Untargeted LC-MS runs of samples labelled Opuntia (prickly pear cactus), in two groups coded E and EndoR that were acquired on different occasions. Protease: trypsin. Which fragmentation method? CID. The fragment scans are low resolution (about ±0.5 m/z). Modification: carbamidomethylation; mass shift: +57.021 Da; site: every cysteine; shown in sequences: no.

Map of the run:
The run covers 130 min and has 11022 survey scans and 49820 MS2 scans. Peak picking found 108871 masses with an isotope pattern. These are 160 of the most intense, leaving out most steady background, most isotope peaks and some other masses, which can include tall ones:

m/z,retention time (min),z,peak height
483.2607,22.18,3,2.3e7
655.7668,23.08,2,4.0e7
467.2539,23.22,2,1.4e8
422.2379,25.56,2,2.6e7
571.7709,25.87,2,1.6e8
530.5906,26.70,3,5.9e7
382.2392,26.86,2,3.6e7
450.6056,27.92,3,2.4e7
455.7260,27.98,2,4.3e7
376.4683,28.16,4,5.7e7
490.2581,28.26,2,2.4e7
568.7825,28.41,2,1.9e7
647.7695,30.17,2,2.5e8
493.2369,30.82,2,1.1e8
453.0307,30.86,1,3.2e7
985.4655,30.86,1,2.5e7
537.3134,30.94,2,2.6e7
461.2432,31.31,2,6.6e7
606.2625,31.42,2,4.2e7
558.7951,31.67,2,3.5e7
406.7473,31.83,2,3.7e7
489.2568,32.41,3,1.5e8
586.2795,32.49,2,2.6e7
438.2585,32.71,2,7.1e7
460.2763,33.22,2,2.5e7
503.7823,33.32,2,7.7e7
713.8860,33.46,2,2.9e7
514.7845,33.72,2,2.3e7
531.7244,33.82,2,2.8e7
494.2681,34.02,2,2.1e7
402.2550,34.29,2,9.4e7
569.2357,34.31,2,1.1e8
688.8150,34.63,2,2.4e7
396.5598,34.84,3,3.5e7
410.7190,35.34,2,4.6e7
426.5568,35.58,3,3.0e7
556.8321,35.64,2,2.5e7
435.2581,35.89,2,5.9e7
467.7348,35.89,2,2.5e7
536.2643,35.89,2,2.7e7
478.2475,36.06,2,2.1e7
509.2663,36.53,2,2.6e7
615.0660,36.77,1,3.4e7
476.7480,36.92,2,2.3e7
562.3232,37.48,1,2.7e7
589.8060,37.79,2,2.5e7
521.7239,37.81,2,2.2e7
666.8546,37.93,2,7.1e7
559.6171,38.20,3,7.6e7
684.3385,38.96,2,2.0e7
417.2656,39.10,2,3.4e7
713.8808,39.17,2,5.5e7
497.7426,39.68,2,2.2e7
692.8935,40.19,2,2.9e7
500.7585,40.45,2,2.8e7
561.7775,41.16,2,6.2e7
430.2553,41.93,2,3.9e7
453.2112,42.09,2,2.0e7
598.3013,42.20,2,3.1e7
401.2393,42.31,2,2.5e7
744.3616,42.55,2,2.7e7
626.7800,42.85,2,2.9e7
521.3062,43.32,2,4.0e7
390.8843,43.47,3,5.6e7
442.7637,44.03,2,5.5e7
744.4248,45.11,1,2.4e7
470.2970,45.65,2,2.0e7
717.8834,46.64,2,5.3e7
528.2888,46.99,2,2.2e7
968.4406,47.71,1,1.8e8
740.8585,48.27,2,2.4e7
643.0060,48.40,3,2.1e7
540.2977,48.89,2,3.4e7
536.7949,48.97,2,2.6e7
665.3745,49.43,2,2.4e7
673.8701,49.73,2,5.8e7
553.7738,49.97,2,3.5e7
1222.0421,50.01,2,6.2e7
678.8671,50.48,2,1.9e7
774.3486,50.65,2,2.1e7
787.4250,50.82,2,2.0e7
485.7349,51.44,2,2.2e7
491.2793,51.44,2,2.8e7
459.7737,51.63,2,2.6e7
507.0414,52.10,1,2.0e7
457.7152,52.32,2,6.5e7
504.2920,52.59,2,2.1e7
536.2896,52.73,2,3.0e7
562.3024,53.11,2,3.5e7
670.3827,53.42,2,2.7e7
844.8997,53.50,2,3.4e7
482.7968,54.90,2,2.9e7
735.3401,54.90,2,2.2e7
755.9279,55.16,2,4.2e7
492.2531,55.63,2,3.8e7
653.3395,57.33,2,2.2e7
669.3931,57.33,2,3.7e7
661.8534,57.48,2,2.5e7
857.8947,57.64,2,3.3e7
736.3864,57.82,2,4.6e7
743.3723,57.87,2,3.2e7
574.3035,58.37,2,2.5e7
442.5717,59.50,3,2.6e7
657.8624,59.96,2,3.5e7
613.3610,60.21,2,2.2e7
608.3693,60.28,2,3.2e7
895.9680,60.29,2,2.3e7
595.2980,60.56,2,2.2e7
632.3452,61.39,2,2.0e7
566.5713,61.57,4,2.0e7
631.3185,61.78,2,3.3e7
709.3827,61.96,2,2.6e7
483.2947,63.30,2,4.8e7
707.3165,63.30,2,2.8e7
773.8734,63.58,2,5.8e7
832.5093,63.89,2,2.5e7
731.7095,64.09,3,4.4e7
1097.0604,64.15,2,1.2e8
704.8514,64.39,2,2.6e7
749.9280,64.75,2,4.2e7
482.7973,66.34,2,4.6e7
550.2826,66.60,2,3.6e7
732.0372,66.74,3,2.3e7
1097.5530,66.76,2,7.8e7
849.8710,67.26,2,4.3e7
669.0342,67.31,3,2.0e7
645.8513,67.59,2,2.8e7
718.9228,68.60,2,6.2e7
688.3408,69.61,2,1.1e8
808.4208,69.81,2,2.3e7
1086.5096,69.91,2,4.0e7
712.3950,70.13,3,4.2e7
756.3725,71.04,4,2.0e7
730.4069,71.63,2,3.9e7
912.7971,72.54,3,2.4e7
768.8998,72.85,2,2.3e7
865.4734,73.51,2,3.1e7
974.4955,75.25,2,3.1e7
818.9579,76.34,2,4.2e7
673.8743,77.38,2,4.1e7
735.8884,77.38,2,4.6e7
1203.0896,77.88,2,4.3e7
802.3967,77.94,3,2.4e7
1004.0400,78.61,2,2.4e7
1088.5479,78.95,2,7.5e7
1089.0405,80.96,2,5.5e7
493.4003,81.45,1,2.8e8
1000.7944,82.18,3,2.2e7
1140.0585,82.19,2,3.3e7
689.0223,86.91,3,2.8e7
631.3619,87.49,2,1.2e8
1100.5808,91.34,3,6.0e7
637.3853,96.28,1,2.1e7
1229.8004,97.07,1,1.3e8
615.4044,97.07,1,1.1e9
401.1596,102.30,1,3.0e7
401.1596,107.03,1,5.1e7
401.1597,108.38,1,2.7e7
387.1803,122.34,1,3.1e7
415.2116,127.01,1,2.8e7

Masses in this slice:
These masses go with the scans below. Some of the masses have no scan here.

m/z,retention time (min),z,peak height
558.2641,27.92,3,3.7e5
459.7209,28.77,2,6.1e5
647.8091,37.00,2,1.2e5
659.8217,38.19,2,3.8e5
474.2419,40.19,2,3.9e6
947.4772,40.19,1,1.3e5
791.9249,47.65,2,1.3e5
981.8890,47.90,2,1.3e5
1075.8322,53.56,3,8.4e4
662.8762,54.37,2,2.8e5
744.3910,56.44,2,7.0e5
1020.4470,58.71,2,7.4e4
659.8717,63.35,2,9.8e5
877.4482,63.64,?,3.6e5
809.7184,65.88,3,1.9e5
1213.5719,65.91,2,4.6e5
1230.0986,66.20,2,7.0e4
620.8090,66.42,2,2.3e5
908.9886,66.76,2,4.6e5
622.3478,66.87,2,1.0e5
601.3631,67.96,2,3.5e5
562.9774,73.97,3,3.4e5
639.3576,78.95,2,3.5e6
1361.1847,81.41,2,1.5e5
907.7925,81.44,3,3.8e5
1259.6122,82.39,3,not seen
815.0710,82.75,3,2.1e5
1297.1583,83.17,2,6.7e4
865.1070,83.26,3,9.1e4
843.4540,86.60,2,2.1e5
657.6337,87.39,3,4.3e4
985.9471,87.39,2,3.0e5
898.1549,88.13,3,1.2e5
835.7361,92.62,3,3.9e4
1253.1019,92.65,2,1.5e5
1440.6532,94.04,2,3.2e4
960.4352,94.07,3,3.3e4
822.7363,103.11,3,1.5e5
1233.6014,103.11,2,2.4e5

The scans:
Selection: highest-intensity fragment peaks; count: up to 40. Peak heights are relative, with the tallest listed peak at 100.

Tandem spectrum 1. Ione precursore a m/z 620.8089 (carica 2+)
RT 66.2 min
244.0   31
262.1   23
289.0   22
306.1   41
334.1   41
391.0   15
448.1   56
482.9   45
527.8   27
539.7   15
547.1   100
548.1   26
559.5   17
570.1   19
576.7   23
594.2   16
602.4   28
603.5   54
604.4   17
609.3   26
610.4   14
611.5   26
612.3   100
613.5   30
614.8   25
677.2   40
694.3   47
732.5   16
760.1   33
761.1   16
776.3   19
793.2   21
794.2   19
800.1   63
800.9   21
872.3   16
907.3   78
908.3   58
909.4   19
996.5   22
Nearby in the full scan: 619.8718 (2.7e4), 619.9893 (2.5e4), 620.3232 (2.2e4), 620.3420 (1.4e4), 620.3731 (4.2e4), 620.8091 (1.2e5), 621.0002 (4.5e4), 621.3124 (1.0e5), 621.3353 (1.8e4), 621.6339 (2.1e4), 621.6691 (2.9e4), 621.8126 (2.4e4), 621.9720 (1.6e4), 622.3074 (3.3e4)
Ions assigned:
262.1,y2
391.0,y3
448.1,y4
547.1,y5
760.1,y7
907.3,y8
527.8,y9^2
334.1,b2
694.3,b5
793.2,b6
244.0,y2-H2O
677.2,b5-NH3
776.3,b6-NH3
306.1,a2
548.1,y5+i
761.1,y7+i
908.3,y8+i
Best hit: WFFNVVGESR [99%]

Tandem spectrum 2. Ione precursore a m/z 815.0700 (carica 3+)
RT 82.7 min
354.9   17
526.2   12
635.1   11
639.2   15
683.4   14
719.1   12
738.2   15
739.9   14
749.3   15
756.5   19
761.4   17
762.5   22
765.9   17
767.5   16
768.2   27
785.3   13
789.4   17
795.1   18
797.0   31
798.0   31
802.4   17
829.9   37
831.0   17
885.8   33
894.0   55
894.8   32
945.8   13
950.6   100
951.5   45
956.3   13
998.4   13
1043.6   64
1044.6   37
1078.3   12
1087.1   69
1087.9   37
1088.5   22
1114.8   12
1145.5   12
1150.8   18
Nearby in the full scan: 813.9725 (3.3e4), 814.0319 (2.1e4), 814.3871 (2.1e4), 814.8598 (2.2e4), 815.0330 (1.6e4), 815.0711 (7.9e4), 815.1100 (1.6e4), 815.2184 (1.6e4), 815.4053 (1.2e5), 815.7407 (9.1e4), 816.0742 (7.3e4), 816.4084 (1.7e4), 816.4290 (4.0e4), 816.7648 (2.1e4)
Ions assigned:
756.5,y13^2
829.9,y14^2
894.0,y15^2
950.6,y16^2
1043.6,y17^2
1087.1,y18^2
785.3,b8
1078.3,y18-H2O^2
526.2,b6-H2O
639.2,b7-H2O
Best hit: AAGASWIQFDEPLLVMDLDSHK [90%]

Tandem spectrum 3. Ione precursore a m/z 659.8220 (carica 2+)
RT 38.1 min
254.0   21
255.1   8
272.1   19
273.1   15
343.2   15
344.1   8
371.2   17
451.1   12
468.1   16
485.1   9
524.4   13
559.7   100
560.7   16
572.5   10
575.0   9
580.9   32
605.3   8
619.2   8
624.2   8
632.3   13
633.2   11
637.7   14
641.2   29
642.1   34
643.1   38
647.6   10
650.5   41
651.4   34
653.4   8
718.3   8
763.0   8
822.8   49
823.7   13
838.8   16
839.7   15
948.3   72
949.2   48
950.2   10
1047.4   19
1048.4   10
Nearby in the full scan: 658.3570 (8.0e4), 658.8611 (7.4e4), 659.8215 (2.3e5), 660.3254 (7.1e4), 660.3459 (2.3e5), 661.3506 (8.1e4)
Ions assigned:
619.2,y5
718.3,y6
948.3,y8
1047.4,y9
524.4,y9^2
580.9,y10^2
624.2,y11^2
272.1,b3
371.2,b4
254.0,b3-H2O
468.1,b5-H2O
343.2,a4
650.5,prec-H2O^2
949.2,y8+i
1048.4,y9+i
Best hit: ASLVN(+0.98)DVEDVEK [85%] or something else [15%]

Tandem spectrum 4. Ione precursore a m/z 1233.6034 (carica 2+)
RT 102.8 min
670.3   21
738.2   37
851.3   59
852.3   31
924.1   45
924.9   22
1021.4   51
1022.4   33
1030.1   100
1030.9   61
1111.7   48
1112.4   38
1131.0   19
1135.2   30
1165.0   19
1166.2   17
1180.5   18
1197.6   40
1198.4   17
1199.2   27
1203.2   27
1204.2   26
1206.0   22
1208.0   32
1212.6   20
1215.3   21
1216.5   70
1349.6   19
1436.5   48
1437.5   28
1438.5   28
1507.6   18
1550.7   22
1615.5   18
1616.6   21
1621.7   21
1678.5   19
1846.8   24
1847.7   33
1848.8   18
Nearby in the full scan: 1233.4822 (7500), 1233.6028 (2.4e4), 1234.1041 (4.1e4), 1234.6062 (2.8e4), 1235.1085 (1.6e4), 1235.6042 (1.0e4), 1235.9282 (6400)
Ions assigned:
738.2,y6
851.3,y7
1021.4,y9
1349.6,y12
1436.5,y13
1846.8,y17
924.1,y17^2
1111.7,y20^2
1615.5,b15
1030.1,b9 or y19^2
852.3,y7+i
1022.4,y9+i
1437.5,y13+i
1616.6,b15+i
Best hit: EDYPDPEALSSQLGILFDDLTK [90%]

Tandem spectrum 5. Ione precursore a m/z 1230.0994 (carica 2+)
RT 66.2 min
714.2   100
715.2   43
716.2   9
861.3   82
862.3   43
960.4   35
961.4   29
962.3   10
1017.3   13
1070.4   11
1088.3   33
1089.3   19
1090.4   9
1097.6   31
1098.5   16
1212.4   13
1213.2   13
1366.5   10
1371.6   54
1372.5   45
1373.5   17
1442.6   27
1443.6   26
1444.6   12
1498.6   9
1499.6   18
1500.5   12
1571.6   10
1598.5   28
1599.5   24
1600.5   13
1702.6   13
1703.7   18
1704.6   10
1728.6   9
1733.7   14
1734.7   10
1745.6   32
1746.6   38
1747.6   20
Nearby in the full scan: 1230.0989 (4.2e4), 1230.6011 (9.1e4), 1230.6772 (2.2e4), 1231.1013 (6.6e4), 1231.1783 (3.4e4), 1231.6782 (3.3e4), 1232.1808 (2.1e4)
Ions assigned:
714.2,y6
861.3,y7
960.4,y8
1499.6,b14
1598.5,b15
1745.6,b16
1728.6,b16-NH3
715.2,y6+i
862.3,y7+i
1500.5,b14+i
1599.5,b15+i
1746.6,b16+i
Best hit: AAGASWIQFDEPLLVM(+15.99)DLDSHK [60%] or something else [40%]

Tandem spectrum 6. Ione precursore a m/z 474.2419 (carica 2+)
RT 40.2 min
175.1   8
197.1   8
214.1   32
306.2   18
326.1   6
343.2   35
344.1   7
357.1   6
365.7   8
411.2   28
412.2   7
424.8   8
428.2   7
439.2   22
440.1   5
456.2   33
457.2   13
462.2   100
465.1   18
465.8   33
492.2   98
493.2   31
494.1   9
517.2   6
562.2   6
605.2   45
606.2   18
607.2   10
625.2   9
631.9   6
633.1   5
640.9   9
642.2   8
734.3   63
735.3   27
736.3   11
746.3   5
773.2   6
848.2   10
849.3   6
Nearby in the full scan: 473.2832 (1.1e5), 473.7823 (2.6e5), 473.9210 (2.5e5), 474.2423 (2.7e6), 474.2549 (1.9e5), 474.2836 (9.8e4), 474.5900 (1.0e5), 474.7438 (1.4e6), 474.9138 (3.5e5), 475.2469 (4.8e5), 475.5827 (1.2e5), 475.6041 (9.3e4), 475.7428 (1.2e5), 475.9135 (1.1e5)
Ions assigned:
175.1,y1
306.2,y2
492.2,y3
605.2,y4
734.3,y5
848.2,y6
424.8,y6^2
214.1,b2
343.2,b3
456.2,b4
642.2,b5
773.2,b6
197.1,b2-NH3
326.1,b3-NH3
439.2,b4-NH3
625.2,b5-NH3
428.2,a4
465.1,prec-H2O^2
440.1,b4-NH3+i
457.2,b4+i
493.2,y3+i
606.2,y4+i
735.3,y5+i
849.3,y6+i
Best hit: VNEIWMR [99%]

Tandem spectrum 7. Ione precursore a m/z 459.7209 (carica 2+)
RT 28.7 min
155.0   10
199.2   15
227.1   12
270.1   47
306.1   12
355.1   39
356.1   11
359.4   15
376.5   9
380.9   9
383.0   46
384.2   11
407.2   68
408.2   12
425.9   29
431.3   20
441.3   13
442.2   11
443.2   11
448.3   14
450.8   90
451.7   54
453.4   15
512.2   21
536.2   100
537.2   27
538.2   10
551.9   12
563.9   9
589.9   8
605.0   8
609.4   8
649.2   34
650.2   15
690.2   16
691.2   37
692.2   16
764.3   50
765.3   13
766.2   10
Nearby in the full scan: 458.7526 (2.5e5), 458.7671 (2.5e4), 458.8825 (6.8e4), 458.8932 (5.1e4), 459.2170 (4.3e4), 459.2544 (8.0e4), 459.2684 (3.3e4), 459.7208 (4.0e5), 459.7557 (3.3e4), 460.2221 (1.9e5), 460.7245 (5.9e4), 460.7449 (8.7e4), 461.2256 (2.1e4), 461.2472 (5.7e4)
Ions assigned:
306.1,y2
407.2,y3
536.2,y4
649.2,y5
764.3,y6
431.3,y7^2
155.0,b2
270.1,b3
512.2,b5
383.0,b4 or y6^2
450.8,prec-H2O^2
408.2,y3+i
537.2,y4+i
650.2,y5+i
765.3,y6+i
Best hit: GPDLETMR [99%]

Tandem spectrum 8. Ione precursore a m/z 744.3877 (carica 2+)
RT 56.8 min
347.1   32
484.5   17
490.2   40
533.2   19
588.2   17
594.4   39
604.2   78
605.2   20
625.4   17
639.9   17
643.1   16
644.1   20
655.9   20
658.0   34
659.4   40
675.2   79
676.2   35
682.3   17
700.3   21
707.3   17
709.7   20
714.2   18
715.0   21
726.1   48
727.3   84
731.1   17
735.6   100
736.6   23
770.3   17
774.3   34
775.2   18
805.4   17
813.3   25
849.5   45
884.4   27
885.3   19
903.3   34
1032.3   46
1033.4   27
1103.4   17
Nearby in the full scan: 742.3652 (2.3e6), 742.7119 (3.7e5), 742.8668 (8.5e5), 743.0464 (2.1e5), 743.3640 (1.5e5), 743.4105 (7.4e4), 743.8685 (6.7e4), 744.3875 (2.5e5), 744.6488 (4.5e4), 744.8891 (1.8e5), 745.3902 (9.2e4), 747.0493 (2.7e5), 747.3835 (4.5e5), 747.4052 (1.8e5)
Ions assigned:
490.2,y4
604.2,y5
675.2,y6
774.3,y7
903.3,y8
1032.3,y9
1103.4,y10
659.4,y12^2
714.2,b7
813.3,b8
884.4,b9
735.6,prec-H2O^2
605.2,y5+i
676.2,y6+i
775.2,y7+i
1033.4,y9+i
Best hit: LGLTAEEVANSIDR [99%]

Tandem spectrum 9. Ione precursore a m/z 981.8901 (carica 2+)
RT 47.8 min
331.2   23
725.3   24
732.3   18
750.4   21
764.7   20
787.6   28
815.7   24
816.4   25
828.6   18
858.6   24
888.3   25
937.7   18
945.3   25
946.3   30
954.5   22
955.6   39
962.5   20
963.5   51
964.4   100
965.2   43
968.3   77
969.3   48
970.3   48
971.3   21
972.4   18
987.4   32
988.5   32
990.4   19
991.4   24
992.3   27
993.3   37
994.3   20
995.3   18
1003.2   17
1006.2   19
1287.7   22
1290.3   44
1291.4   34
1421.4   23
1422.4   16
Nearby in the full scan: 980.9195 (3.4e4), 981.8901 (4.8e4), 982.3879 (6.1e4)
Ions assigned:
331.2,y3
725.3,y7
888.3,y8
1290.3,y12
1421.4,y13
1291.4,y12+i
1422.4,y13+i
Best hit: YGSFSMGDDDYGSSYPSK [90%]

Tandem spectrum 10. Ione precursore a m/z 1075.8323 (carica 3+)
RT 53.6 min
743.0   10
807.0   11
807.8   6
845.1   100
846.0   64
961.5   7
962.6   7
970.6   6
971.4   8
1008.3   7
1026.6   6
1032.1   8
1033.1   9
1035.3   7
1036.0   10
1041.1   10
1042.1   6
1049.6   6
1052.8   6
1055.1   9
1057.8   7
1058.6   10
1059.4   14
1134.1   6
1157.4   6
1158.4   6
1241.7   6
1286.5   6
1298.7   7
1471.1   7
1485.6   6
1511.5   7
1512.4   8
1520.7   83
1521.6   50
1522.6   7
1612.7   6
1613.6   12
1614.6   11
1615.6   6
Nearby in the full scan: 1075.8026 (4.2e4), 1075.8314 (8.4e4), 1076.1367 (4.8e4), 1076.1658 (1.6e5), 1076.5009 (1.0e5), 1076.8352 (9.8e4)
Ions assigned:
1157.4,y12
1286.5,y13
1613.6,y16
1026.6,b10
743.0,b14^2
1612.7,b15
807.0,b15^2
970.6,b18^2
1035.3,b19^2
1520.7,b29^2
971.4,y10-H2O
961.5,b18-H2O^2
1614.6,y16+i
Best hit: AVVEEAVEAKEEAEQPTEEPAAEEASSEVPA [60%] or something else [40%]

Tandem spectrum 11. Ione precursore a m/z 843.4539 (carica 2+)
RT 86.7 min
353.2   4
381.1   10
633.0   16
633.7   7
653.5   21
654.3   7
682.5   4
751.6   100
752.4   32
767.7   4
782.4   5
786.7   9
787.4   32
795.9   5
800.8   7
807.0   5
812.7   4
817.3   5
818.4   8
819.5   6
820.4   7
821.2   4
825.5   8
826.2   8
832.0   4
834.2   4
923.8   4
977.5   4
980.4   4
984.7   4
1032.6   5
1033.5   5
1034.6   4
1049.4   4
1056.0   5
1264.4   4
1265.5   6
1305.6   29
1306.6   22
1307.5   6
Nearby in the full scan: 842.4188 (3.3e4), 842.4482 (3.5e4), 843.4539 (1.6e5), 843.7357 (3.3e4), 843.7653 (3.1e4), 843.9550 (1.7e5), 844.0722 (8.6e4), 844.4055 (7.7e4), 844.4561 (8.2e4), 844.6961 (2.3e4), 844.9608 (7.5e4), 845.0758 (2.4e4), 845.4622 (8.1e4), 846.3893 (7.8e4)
Ions assigned:
1305.6,y11
653.5,y11^2
751.6,y13^2
786.7,y14^2
381.1,b4
817.3,b8-H2O
818.4,b8-NH3
353.2,a4
1306.6,y11+i
Best hit: (+42.01)-AAPVPEVEYLDVLTK [90%]

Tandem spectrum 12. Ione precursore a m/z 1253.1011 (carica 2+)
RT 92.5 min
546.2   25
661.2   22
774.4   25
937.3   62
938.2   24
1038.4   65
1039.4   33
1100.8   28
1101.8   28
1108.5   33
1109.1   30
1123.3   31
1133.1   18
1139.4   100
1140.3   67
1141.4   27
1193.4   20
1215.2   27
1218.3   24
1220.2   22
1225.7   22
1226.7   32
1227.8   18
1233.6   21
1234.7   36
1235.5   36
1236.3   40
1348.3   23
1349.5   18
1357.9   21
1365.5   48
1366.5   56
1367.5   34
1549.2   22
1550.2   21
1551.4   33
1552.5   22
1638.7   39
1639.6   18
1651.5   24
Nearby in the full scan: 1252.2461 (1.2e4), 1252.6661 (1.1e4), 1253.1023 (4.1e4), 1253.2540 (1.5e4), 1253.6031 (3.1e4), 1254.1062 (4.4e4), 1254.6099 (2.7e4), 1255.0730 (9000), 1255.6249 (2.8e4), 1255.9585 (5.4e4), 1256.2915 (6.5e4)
Ions assigned:
546.2,y4
661.2,y5
774.4,y6
937.3,y7
1038.4,y8
1139.4,y9
1365.5,y11
1638.7,y13
1366.5,b12
1123.3,b10-NH3
938.2,y7+i
1039.4,y8+i
1367.5,b12+i
1639.6,y13+i
Best hit: FNFSGNAESWLLTTYLDEELR [90%]

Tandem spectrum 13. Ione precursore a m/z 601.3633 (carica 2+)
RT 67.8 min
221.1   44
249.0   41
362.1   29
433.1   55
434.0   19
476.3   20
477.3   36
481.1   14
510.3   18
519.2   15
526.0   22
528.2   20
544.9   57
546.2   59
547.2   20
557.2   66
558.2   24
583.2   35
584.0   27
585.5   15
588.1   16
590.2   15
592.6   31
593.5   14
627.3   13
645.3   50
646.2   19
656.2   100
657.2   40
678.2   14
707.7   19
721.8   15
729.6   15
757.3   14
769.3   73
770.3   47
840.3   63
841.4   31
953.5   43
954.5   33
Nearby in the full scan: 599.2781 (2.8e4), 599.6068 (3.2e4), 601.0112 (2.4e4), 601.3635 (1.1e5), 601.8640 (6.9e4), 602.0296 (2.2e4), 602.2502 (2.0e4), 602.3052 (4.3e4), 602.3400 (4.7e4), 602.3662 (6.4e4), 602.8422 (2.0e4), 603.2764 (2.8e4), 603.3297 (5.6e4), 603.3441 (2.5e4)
Ions assigned:
557.2,y5
656.2,y6
769.3,y7
840.3,y8
953.5,y9
477.3,y9^2
249.0,b2
362.1,b3
433.1,b4
546.2,b5
645.3,b6
528.2,b5-H2O
627.3,b6-H2O
221.1,a2
592.6,prec-H2O^2
434.0,b4+i
547.2,b5+i
558.2,y5+i
646.2,b6+i
657.2,y6+i
770.3,y7+i
841.4,y8+i
954.5,y9+i
Best hit: TFLAIVPDVVK [99%]

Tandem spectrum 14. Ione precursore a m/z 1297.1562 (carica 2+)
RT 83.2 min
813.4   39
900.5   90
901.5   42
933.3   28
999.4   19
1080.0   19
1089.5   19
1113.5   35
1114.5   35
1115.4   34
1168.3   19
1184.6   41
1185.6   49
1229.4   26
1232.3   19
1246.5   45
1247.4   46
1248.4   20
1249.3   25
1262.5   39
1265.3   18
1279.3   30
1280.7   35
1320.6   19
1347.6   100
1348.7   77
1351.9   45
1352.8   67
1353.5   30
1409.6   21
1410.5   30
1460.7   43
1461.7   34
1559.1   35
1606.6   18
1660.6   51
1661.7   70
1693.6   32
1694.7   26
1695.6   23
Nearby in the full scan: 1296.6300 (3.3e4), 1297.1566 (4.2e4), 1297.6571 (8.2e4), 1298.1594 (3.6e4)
Ions assigned:
813.4,y7
900.5,y8
999.4,y9
1113.5,y10
1184.6,y11
1347.6,y12
1460.7,y13
1660.6,y15
933.3,b8
1246.5,b11
1409.6,b12
1693.6,b15
1229.4,b11-NH3
901.5,y8+i
1348.7,y12+i
1461.7,y13+i
1694.7,b15+i
Best hit: NPDDYTQVSLIYANVSPDDILLK [90%]

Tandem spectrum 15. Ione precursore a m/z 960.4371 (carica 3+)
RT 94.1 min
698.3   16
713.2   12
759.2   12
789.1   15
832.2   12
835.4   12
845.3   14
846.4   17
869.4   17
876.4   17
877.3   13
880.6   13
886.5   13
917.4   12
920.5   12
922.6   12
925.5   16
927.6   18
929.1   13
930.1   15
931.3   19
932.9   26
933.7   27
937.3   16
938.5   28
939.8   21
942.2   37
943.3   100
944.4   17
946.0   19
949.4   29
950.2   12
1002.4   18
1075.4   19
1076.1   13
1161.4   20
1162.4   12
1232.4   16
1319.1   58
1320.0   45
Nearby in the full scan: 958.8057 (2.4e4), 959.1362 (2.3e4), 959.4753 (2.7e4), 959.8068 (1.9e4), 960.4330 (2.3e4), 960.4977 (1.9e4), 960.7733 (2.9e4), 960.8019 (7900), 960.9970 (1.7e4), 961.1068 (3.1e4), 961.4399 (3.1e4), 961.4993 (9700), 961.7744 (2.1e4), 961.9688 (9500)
Ions assigned:
876.4,y7
931.3,y15^2
832.2,b7
946.0,b16^2
1002.4,b17^2
1319.1,b22^2
Best hit: MPMEDEVADWGGQEWELYLENLPK [60%] or something else [40%]

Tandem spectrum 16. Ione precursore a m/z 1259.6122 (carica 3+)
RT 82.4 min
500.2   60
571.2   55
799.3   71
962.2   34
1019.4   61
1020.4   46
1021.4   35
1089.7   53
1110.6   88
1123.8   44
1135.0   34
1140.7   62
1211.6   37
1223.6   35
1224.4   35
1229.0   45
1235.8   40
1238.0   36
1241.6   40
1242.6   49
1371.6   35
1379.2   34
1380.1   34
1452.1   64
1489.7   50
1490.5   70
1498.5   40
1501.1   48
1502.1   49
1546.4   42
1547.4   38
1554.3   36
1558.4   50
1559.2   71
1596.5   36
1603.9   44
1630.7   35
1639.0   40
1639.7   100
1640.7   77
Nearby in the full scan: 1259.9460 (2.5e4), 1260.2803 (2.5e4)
Ions assigned:
500.2,y4
571.2,y5
799.3,y7
1019.4,y9
1596.5,y14
1242.6,y23^2
1452.1,y27^2
1140.7,b22^2
1489.7,b28^2
1546.4,b29^2
1603.9,b30^2
1639.7,b31^2
962.2,y8 or b18^2
1020.4,y9+i
Best hit: LVTVEEGFPQHGVGAEICASVVEDSFGYLDAPVER [90%]

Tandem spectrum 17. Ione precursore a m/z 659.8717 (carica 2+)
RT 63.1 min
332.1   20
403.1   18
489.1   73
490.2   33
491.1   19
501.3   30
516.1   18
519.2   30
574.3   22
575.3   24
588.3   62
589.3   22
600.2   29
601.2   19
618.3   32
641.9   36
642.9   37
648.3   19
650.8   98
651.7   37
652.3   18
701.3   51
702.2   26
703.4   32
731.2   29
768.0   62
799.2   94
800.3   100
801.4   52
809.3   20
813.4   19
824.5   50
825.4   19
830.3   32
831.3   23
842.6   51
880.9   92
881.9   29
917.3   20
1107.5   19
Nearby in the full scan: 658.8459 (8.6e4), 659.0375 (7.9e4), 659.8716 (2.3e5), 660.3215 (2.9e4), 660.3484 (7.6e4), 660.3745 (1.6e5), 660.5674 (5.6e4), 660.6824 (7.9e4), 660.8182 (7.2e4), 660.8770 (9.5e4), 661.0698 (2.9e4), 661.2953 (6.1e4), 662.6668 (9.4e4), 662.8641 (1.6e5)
Ions assigned:
489.1,y4
588.3,y5
701.3,y6
800.3,y7
519.2,b5
618.3,b6
731.2,b7
830.3,b8
600.2,b6-H2O
813.4,b8-NH3
650.8,prec-H2O^2
589.3,y5+i
702.2,y6+i
801.4,y7+i
Best hit: GINSFVLVNDLK [90%]

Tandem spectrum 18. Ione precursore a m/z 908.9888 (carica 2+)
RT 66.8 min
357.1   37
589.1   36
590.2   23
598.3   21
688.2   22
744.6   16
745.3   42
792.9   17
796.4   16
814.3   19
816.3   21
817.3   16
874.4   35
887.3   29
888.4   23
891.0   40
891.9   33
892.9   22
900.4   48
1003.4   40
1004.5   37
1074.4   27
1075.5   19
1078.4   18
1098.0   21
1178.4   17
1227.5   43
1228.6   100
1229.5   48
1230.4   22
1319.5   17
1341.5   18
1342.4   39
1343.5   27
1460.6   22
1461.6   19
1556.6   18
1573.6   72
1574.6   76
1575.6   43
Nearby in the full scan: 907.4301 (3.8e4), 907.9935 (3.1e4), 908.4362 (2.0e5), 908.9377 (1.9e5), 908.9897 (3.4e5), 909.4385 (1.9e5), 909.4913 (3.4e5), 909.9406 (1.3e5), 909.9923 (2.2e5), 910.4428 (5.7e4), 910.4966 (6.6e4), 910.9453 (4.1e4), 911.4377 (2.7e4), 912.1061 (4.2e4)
Ions assigned:
357.1,y3
598.3,y5
745.3,y6
874.4,y7
1003.4,y8
1074.4,y9
1319.5,y12
814.3,b9
1460.6,b14
1573.6,b15
796.4,b9-H2O
1556.6,b15-NH3
1075.5,y9+i
1461.6,b14+i
1574.6,b15+i
Best hit: GVLVESGTAEEFQLLPK [99%]

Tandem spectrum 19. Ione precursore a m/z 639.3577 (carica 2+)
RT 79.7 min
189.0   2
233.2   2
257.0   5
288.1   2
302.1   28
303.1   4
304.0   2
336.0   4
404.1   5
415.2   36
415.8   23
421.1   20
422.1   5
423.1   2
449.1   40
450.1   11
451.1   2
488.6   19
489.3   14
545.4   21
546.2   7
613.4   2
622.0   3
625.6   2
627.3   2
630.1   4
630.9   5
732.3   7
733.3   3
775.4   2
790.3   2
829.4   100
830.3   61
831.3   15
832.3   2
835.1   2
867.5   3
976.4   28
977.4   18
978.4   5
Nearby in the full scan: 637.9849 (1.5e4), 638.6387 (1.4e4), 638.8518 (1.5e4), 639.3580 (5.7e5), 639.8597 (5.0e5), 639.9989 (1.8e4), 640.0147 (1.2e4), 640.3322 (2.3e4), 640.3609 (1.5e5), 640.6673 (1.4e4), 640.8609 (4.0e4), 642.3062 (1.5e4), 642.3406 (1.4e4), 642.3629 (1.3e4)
Ions assigned:
288.1,y2
732.3,y6
829.4,y7
415.2,y7^2
976.4,y8
488.6,y8^2
545.4,y9^2
189.0,b2
302.1,b3
449.1,b4
790.3,b7
421.1,a4
450.1,b4+i
733.3,y6+i
830.3,y7+i
977.4,y8+i
Best hit: GMIFPPFSIIR [99%]

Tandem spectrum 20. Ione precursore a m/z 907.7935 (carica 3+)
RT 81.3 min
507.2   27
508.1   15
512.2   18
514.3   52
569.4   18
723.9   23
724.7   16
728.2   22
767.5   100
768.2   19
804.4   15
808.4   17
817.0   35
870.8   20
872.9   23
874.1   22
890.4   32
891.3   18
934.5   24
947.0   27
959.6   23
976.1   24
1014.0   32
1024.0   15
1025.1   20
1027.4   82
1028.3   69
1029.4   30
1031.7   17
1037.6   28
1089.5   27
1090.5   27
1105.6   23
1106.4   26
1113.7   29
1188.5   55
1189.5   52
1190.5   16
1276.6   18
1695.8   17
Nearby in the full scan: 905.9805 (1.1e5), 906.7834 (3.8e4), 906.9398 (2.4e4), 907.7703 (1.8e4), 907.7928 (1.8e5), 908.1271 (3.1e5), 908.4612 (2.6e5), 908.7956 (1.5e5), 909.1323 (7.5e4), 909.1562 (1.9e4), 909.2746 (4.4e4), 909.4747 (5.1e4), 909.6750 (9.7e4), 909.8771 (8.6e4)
Ions assigned:
728.2,y7
1027.4,y10
514.3,y10^2
723.9,y14^2
767.5,y15^2
817.0,y16^2
959.6,y19^2
1024.0,y20^2
1105.6,y21^2
1276.6,y24^2
512.2,b5
804.4,b7
1089.5,b10
1188.5,b11
808.4,y16-NH3^2 or y16-H2O^2
1189.5,b11+i
Best hit: AVDLLYETALVSSGFQPDSPAELGNK [90%]

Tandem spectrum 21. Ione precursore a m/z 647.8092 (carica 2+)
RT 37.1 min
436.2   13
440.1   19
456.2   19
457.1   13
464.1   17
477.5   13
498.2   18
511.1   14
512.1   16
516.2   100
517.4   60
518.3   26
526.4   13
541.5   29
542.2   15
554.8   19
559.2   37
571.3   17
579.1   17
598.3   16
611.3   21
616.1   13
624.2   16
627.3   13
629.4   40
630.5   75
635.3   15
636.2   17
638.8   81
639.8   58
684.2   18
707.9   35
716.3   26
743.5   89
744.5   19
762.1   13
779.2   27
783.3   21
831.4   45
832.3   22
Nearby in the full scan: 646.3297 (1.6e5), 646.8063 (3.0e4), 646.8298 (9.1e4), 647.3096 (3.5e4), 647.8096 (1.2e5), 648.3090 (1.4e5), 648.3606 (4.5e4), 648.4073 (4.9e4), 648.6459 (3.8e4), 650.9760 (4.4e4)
Ions assigned:
516.2,y4
716.3,y6
831.4,y7
554.8,y9^2
598.3,y10^2
464.1,b4
579.1,b5
779.2,b7
436.2,a4
638.8,prec-H2O^2
832.3,y7+i
Best hit: VSNYDAEPMLR [85%] or something else [15%]

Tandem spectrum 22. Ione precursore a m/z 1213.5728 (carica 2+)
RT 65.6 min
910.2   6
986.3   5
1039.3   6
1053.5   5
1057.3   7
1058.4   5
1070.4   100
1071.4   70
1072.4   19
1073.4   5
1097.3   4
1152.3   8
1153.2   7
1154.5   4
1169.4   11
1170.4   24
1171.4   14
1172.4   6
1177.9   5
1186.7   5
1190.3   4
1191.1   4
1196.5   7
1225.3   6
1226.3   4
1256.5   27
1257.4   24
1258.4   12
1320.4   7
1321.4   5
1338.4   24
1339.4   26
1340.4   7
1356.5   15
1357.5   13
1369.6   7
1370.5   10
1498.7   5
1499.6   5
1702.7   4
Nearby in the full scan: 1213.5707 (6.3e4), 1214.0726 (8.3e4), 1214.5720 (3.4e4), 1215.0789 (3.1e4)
Ions assigned:
1070.4,y10
1169.4,y11
1256.5,y12
1369.6,y13
1498.7,y14
1702.7,y16
1057.3,b10
1170.4,b11
1257.4,b12
1356.5,b13
910.2,b9-H2O
1039.3,b10-H2O
1152.3,b11-H2O
1338.4,b13-H2O
1339.4,b13-NH3
1058.4,b10+i
1071.4,y10+i
1153.2,b11-H2O+i
1171.4,b11+i
1258.4,b12+i
1340.4,b13-NH3+i
1357.5,b13+i
1499.6,y14+i
Best hit: TGYTGEDGFEISVPNENAVDLAK [90%]

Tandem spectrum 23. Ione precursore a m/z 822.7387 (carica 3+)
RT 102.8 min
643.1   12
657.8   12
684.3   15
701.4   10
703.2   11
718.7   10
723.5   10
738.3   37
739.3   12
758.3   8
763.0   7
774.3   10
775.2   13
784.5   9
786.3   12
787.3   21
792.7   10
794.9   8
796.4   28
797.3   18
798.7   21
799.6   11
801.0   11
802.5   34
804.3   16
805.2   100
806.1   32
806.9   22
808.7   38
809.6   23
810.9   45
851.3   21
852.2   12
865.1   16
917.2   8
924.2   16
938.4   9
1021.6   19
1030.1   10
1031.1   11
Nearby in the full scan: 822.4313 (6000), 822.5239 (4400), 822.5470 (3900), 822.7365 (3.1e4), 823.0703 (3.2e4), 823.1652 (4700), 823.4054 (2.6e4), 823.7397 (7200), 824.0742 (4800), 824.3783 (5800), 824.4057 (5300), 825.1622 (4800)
Same neutral mass as scan 4, in a different charge state and at about the same time. Shared peaks include that scan's y6, y7, y9 and y17^2.
Ions assigned:
738.3,y6
851.3,y7
1021.6,y9
810.9,y15^2
924.2,y17^2
1030.1,y19^2
917.2,b8
723.5,b13^2
808.7,b15^2
865.1,b16^2
938.4,b17^2
739.3,y6+i
852.2,y7+i
Best hit: EDYPDPEALSSQLGILFDDLTK [90%]

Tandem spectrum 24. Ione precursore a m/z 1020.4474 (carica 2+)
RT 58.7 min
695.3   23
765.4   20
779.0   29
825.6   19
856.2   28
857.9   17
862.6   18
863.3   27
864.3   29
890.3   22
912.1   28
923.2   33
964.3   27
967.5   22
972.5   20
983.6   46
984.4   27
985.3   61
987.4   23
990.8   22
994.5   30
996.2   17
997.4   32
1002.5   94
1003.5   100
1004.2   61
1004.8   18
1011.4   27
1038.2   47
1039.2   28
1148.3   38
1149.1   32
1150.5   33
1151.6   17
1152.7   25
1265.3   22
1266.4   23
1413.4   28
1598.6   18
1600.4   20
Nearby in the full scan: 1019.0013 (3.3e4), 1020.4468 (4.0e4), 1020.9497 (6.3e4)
Ions assigned:
779.0,y6
923.2,y8
1038.2,y9
1265.3,y11
1598.6,y13
1002.5,b8
985.3,b8-NH3
1011.4,prec-H2O^2
1039.2,y9+i
Best hit: VNEVWFNIDGSESNNCR [90%]

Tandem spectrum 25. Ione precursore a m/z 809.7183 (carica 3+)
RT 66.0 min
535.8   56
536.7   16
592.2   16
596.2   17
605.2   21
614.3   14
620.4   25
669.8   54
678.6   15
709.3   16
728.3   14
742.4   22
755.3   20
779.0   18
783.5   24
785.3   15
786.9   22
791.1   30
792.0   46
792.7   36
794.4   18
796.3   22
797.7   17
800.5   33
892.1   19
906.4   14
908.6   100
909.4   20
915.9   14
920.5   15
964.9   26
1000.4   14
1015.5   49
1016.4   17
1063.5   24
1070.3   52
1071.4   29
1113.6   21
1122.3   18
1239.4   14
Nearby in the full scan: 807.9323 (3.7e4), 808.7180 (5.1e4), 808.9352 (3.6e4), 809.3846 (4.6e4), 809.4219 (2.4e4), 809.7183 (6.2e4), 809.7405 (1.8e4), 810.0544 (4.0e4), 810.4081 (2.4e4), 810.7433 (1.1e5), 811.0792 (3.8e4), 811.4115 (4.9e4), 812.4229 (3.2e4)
Ions assigned:
1070.3,y10
535.8,y10^2
669.8,b13-H2O^2
1071.4,y10+i
Best hit: TGYTGEDGFEISVPNENAVDLAK at M+1 [60%] or something else [40%]

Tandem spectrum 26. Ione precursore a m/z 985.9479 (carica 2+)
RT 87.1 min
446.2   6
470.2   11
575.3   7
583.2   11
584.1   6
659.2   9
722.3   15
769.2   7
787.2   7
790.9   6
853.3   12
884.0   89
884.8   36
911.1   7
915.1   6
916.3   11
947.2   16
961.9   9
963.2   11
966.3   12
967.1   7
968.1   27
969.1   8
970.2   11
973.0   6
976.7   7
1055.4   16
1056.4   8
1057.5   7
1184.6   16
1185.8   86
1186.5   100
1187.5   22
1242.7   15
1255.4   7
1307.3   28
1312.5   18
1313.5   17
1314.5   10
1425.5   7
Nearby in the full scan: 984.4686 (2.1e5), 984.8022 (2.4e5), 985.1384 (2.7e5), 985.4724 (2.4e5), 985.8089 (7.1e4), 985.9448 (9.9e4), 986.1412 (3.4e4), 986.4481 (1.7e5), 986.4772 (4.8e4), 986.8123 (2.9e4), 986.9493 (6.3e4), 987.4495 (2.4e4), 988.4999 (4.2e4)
Ions assigned:
446.2,y4
575.3,y5
722.3,y6
853.3,y7
1055.4,y9
1184.6,y10
1255.4,y11
1312.5,y12
1425.5,y13
884.0,y16^2
659.2,b6
787.2,b8
916.3,b9
769.2,b8-H2O
976.7,prec-H2O^2
1056.4,y9+i
1313.5,y12+i
Best hit: GFPDELGAEAMMFEALDK [99%]

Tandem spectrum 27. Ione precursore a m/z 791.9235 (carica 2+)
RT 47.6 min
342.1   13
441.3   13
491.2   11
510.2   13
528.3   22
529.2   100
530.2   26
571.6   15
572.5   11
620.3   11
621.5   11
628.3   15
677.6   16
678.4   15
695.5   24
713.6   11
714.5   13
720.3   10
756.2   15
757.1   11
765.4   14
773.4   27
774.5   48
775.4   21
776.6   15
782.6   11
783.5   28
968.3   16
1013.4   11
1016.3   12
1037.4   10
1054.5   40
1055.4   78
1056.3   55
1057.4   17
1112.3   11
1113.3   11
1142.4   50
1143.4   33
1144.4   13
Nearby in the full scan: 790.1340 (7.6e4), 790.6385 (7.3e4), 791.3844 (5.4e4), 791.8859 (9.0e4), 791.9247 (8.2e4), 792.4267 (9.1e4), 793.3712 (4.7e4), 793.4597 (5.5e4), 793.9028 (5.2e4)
Ions assigned:
529.2,y5
628.3,y6
1055.4,y10
1142.4,y11
571.6,y11^2
621.5,y12^2
342.1,b3
441.3,b4
1054.5,b10
510.2,b5-H2O
528.3,b5 or y10^2
1037.4,b10-NH3 or y10-H2O
530.2,y5+i
1056.3,y10+i
1143.4,y11+i
Best hit: IDIVSPNSEVPVSAR [99%]

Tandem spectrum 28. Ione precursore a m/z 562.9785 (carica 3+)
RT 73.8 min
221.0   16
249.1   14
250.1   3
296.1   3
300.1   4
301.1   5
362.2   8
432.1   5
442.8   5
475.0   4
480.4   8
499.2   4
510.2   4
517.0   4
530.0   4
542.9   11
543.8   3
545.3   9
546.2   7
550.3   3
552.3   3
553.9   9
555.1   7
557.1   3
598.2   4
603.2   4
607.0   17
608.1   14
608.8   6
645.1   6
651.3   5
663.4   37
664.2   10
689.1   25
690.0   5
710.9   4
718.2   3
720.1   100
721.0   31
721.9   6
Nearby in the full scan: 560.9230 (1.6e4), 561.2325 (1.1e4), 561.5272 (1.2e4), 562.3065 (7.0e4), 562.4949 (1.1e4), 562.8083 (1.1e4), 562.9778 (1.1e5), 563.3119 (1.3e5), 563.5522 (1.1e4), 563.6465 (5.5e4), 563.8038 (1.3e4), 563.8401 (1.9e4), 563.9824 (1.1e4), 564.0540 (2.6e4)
Ions assigned:
499.2,y9^2
542.9,y10^2
607.0,y11^2
663.4,y12^2
720.1,y13^2
249.1,b2
362.2,b3
603.2,b5
221.0,a2
480.4,b9-H2O^2 or y13^3
Best hit: TFLLQSLSSLVHDAR [99%]

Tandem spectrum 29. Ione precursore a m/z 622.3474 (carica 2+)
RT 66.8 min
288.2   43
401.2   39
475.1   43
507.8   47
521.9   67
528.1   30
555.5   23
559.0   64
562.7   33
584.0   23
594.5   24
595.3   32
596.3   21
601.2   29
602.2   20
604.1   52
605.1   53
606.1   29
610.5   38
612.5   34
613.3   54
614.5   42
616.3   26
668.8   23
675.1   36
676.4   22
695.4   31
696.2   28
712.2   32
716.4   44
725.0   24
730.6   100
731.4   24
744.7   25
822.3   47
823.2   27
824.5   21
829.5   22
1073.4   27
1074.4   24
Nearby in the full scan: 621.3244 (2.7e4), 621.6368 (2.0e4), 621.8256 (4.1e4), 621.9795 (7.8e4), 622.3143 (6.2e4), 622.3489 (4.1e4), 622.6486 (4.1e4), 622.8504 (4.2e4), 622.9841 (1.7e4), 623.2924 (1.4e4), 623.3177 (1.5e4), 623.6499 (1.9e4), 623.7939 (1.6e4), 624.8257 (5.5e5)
Ions assigned:
288.2,y2
401.2,y3
601.2,y5
716.4,y6
829.5,y7
1073.4,y9
528.1,b5
613.3,prec-H2O^2
Best hit: AVDELDSLLLR [99%]

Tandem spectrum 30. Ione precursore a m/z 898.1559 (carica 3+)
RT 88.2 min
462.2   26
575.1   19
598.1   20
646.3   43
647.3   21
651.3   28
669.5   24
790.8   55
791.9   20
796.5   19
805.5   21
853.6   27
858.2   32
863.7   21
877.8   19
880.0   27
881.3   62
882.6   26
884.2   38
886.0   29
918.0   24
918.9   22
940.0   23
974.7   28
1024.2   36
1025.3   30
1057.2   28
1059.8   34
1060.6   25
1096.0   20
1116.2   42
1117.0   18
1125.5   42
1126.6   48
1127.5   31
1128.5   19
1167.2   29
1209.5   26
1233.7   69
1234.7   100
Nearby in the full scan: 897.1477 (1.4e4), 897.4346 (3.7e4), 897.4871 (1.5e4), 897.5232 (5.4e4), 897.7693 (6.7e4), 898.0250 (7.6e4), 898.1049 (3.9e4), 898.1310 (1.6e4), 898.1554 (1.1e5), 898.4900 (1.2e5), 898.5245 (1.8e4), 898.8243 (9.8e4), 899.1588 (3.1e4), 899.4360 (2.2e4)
Ions assigned:
462.2,y3
575.1,y4
646.3,y5
858.2,y7
863.7,y14^2
1096.0,y18^2
1233.7,y20^2
598.1,b10^2
796.5,b13^2
918.0,b15^2
974.7,b16^2
1024.2,b17^2
1059.8,b18^2
1116.2,b19^2
1209.5,b20^2
853.6,b14^2 or b7
647.3,y5+i
Best hit: ILYIRPPNNIYSFNELVALWEK [99%]

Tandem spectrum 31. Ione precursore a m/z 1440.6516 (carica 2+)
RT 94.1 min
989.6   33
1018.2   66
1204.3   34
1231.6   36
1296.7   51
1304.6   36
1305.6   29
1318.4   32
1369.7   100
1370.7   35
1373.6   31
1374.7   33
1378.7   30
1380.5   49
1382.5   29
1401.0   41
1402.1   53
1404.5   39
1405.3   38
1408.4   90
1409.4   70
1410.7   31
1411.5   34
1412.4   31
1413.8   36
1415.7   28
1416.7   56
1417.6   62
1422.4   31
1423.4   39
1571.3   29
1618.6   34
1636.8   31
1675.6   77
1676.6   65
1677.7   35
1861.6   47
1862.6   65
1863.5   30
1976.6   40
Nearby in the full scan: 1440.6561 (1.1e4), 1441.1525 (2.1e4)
Ions assigned:
989.6,y8
1304.6,y10
1618.6,y13
1675.6,y14
1861.6,y15
1976.6,y16
1374.7,y23^2
1018.2,b9
1204.3,b10
1318.4,b12
1415.7,y11-H2O
1305.6,y10+i
1676.6,y14+i
Best hit: MPMEDEVADWGGQEWELYLENLPK at M+1 [90%]

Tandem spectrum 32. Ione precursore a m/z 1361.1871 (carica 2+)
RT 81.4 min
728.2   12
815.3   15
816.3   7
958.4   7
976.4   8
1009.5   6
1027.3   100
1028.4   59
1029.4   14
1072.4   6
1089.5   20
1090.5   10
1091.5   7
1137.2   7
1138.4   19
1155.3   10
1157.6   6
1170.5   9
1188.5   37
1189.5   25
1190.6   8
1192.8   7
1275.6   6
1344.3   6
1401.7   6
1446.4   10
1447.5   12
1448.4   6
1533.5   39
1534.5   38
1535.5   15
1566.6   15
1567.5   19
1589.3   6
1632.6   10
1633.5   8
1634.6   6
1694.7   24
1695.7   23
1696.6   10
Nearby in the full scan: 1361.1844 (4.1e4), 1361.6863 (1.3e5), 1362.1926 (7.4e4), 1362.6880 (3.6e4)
The same neutral mass as scan 20, at another charge and at about the same time. Shared peaks include that scan's b10, b11, y7 and y10.
Ions assigned:
728.2,y7
815.3,y8
1027.3,y10
1155.3,y11
1446.4,y14
1533.5,y15
1632.6,y16
976.4,b9
1089.5,b10
1188.5,b11
1275.6,b12
1566.6,b15
1694.7,b16
1009.5,y10-H2O
1138.4,y11-NH3
958.4,b9-H2O
1072.4,b10-NH3
1170.5,b11-H2O
1401.7,b14-H2O
816.3,y8+i
1028.4,y10+i
1090.5,b10+i
1189.5,b11+i
1534.5,y15+i
1633.5,y16+i
1695.7,b16+i
Best hit: AVDLLYETALVSSGFQPDSPAELGNK [90%]

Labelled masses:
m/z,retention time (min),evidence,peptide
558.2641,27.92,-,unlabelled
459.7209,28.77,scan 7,GPDLETMR
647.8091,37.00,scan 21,VSNYDAEPMLR
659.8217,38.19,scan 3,ASLVN(+0.98)DVEDVEK
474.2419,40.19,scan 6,VNEIWMR
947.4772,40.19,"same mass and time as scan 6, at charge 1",VNEIWMR
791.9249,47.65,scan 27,IDIVSPNSEVPVSAR
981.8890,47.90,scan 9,YGSFSMGDDDYGSSYPSK
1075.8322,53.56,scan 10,AVVEEAVEAKEEAEQPTEEPAAEEASSEVPA (uncertain)
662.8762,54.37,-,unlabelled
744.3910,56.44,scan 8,LGLTAEEVANSIDR
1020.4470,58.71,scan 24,VNEVWFNIDGSESNNCR
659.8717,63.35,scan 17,GINSFVLVNDLK
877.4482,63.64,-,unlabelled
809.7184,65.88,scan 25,TGYTGEDGFEISVPNENAVDLAK at M+1 (uncertain)
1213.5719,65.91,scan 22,TGYTGEDGFEISVPNENAVDLAK
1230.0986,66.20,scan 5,AAGASWIQFDEPLLVM(+15.99)DLDSHK (uncertain)
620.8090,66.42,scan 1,WFFNVVGESR
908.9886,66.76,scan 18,GVLVESGTAEEFQLLPK
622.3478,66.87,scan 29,AVDELDSLLLR
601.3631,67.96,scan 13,TFLAIVPDVVK
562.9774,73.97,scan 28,TFLLQSLSSLVHDAR
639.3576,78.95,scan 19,GMIFPPFSIIR
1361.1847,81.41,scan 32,AVDLLYETALVSSGFQPDSPAELGNK
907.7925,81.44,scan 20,AVDLLYETALVSSGFQPDSPAELGNK
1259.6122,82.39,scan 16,LVTVEEGFPQHGVGAEICASVVEDSFGYLDAPVER
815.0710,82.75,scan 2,AAGASWIQFDEPLLVMDLDSHK
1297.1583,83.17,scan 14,NPDDYTQVSLIYANVSPDDILLK
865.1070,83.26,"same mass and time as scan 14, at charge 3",NPDDYTQVSLIYANVSPDDILLK
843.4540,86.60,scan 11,(+42.01)-AAPVPEVEYLDVLTK
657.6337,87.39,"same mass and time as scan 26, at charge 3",GFPDELGAEAMMFEALDK
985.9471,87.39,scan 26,GFPDELGAEAMMFEALDK
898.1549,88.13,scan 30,ILYIRPPNNIYSFNELVALWEK
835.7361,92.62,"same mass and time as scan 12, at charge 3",FNFSGNAESWLLTTYLDEELR
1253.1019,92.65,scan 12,FNFSGNAESWLLTTYLDEELR
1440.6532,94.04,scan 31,MPMEDEVADWGGQEWELYLENLPK at M+1
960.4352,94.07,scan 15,MPMEDEVADWGGQEWELYLENLPK (uncertain)
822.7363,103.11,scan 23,EDYPDPEALSSQLGILFDDLTK
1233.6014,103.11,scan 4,EDYPDPEALSSQLGILFDDLTK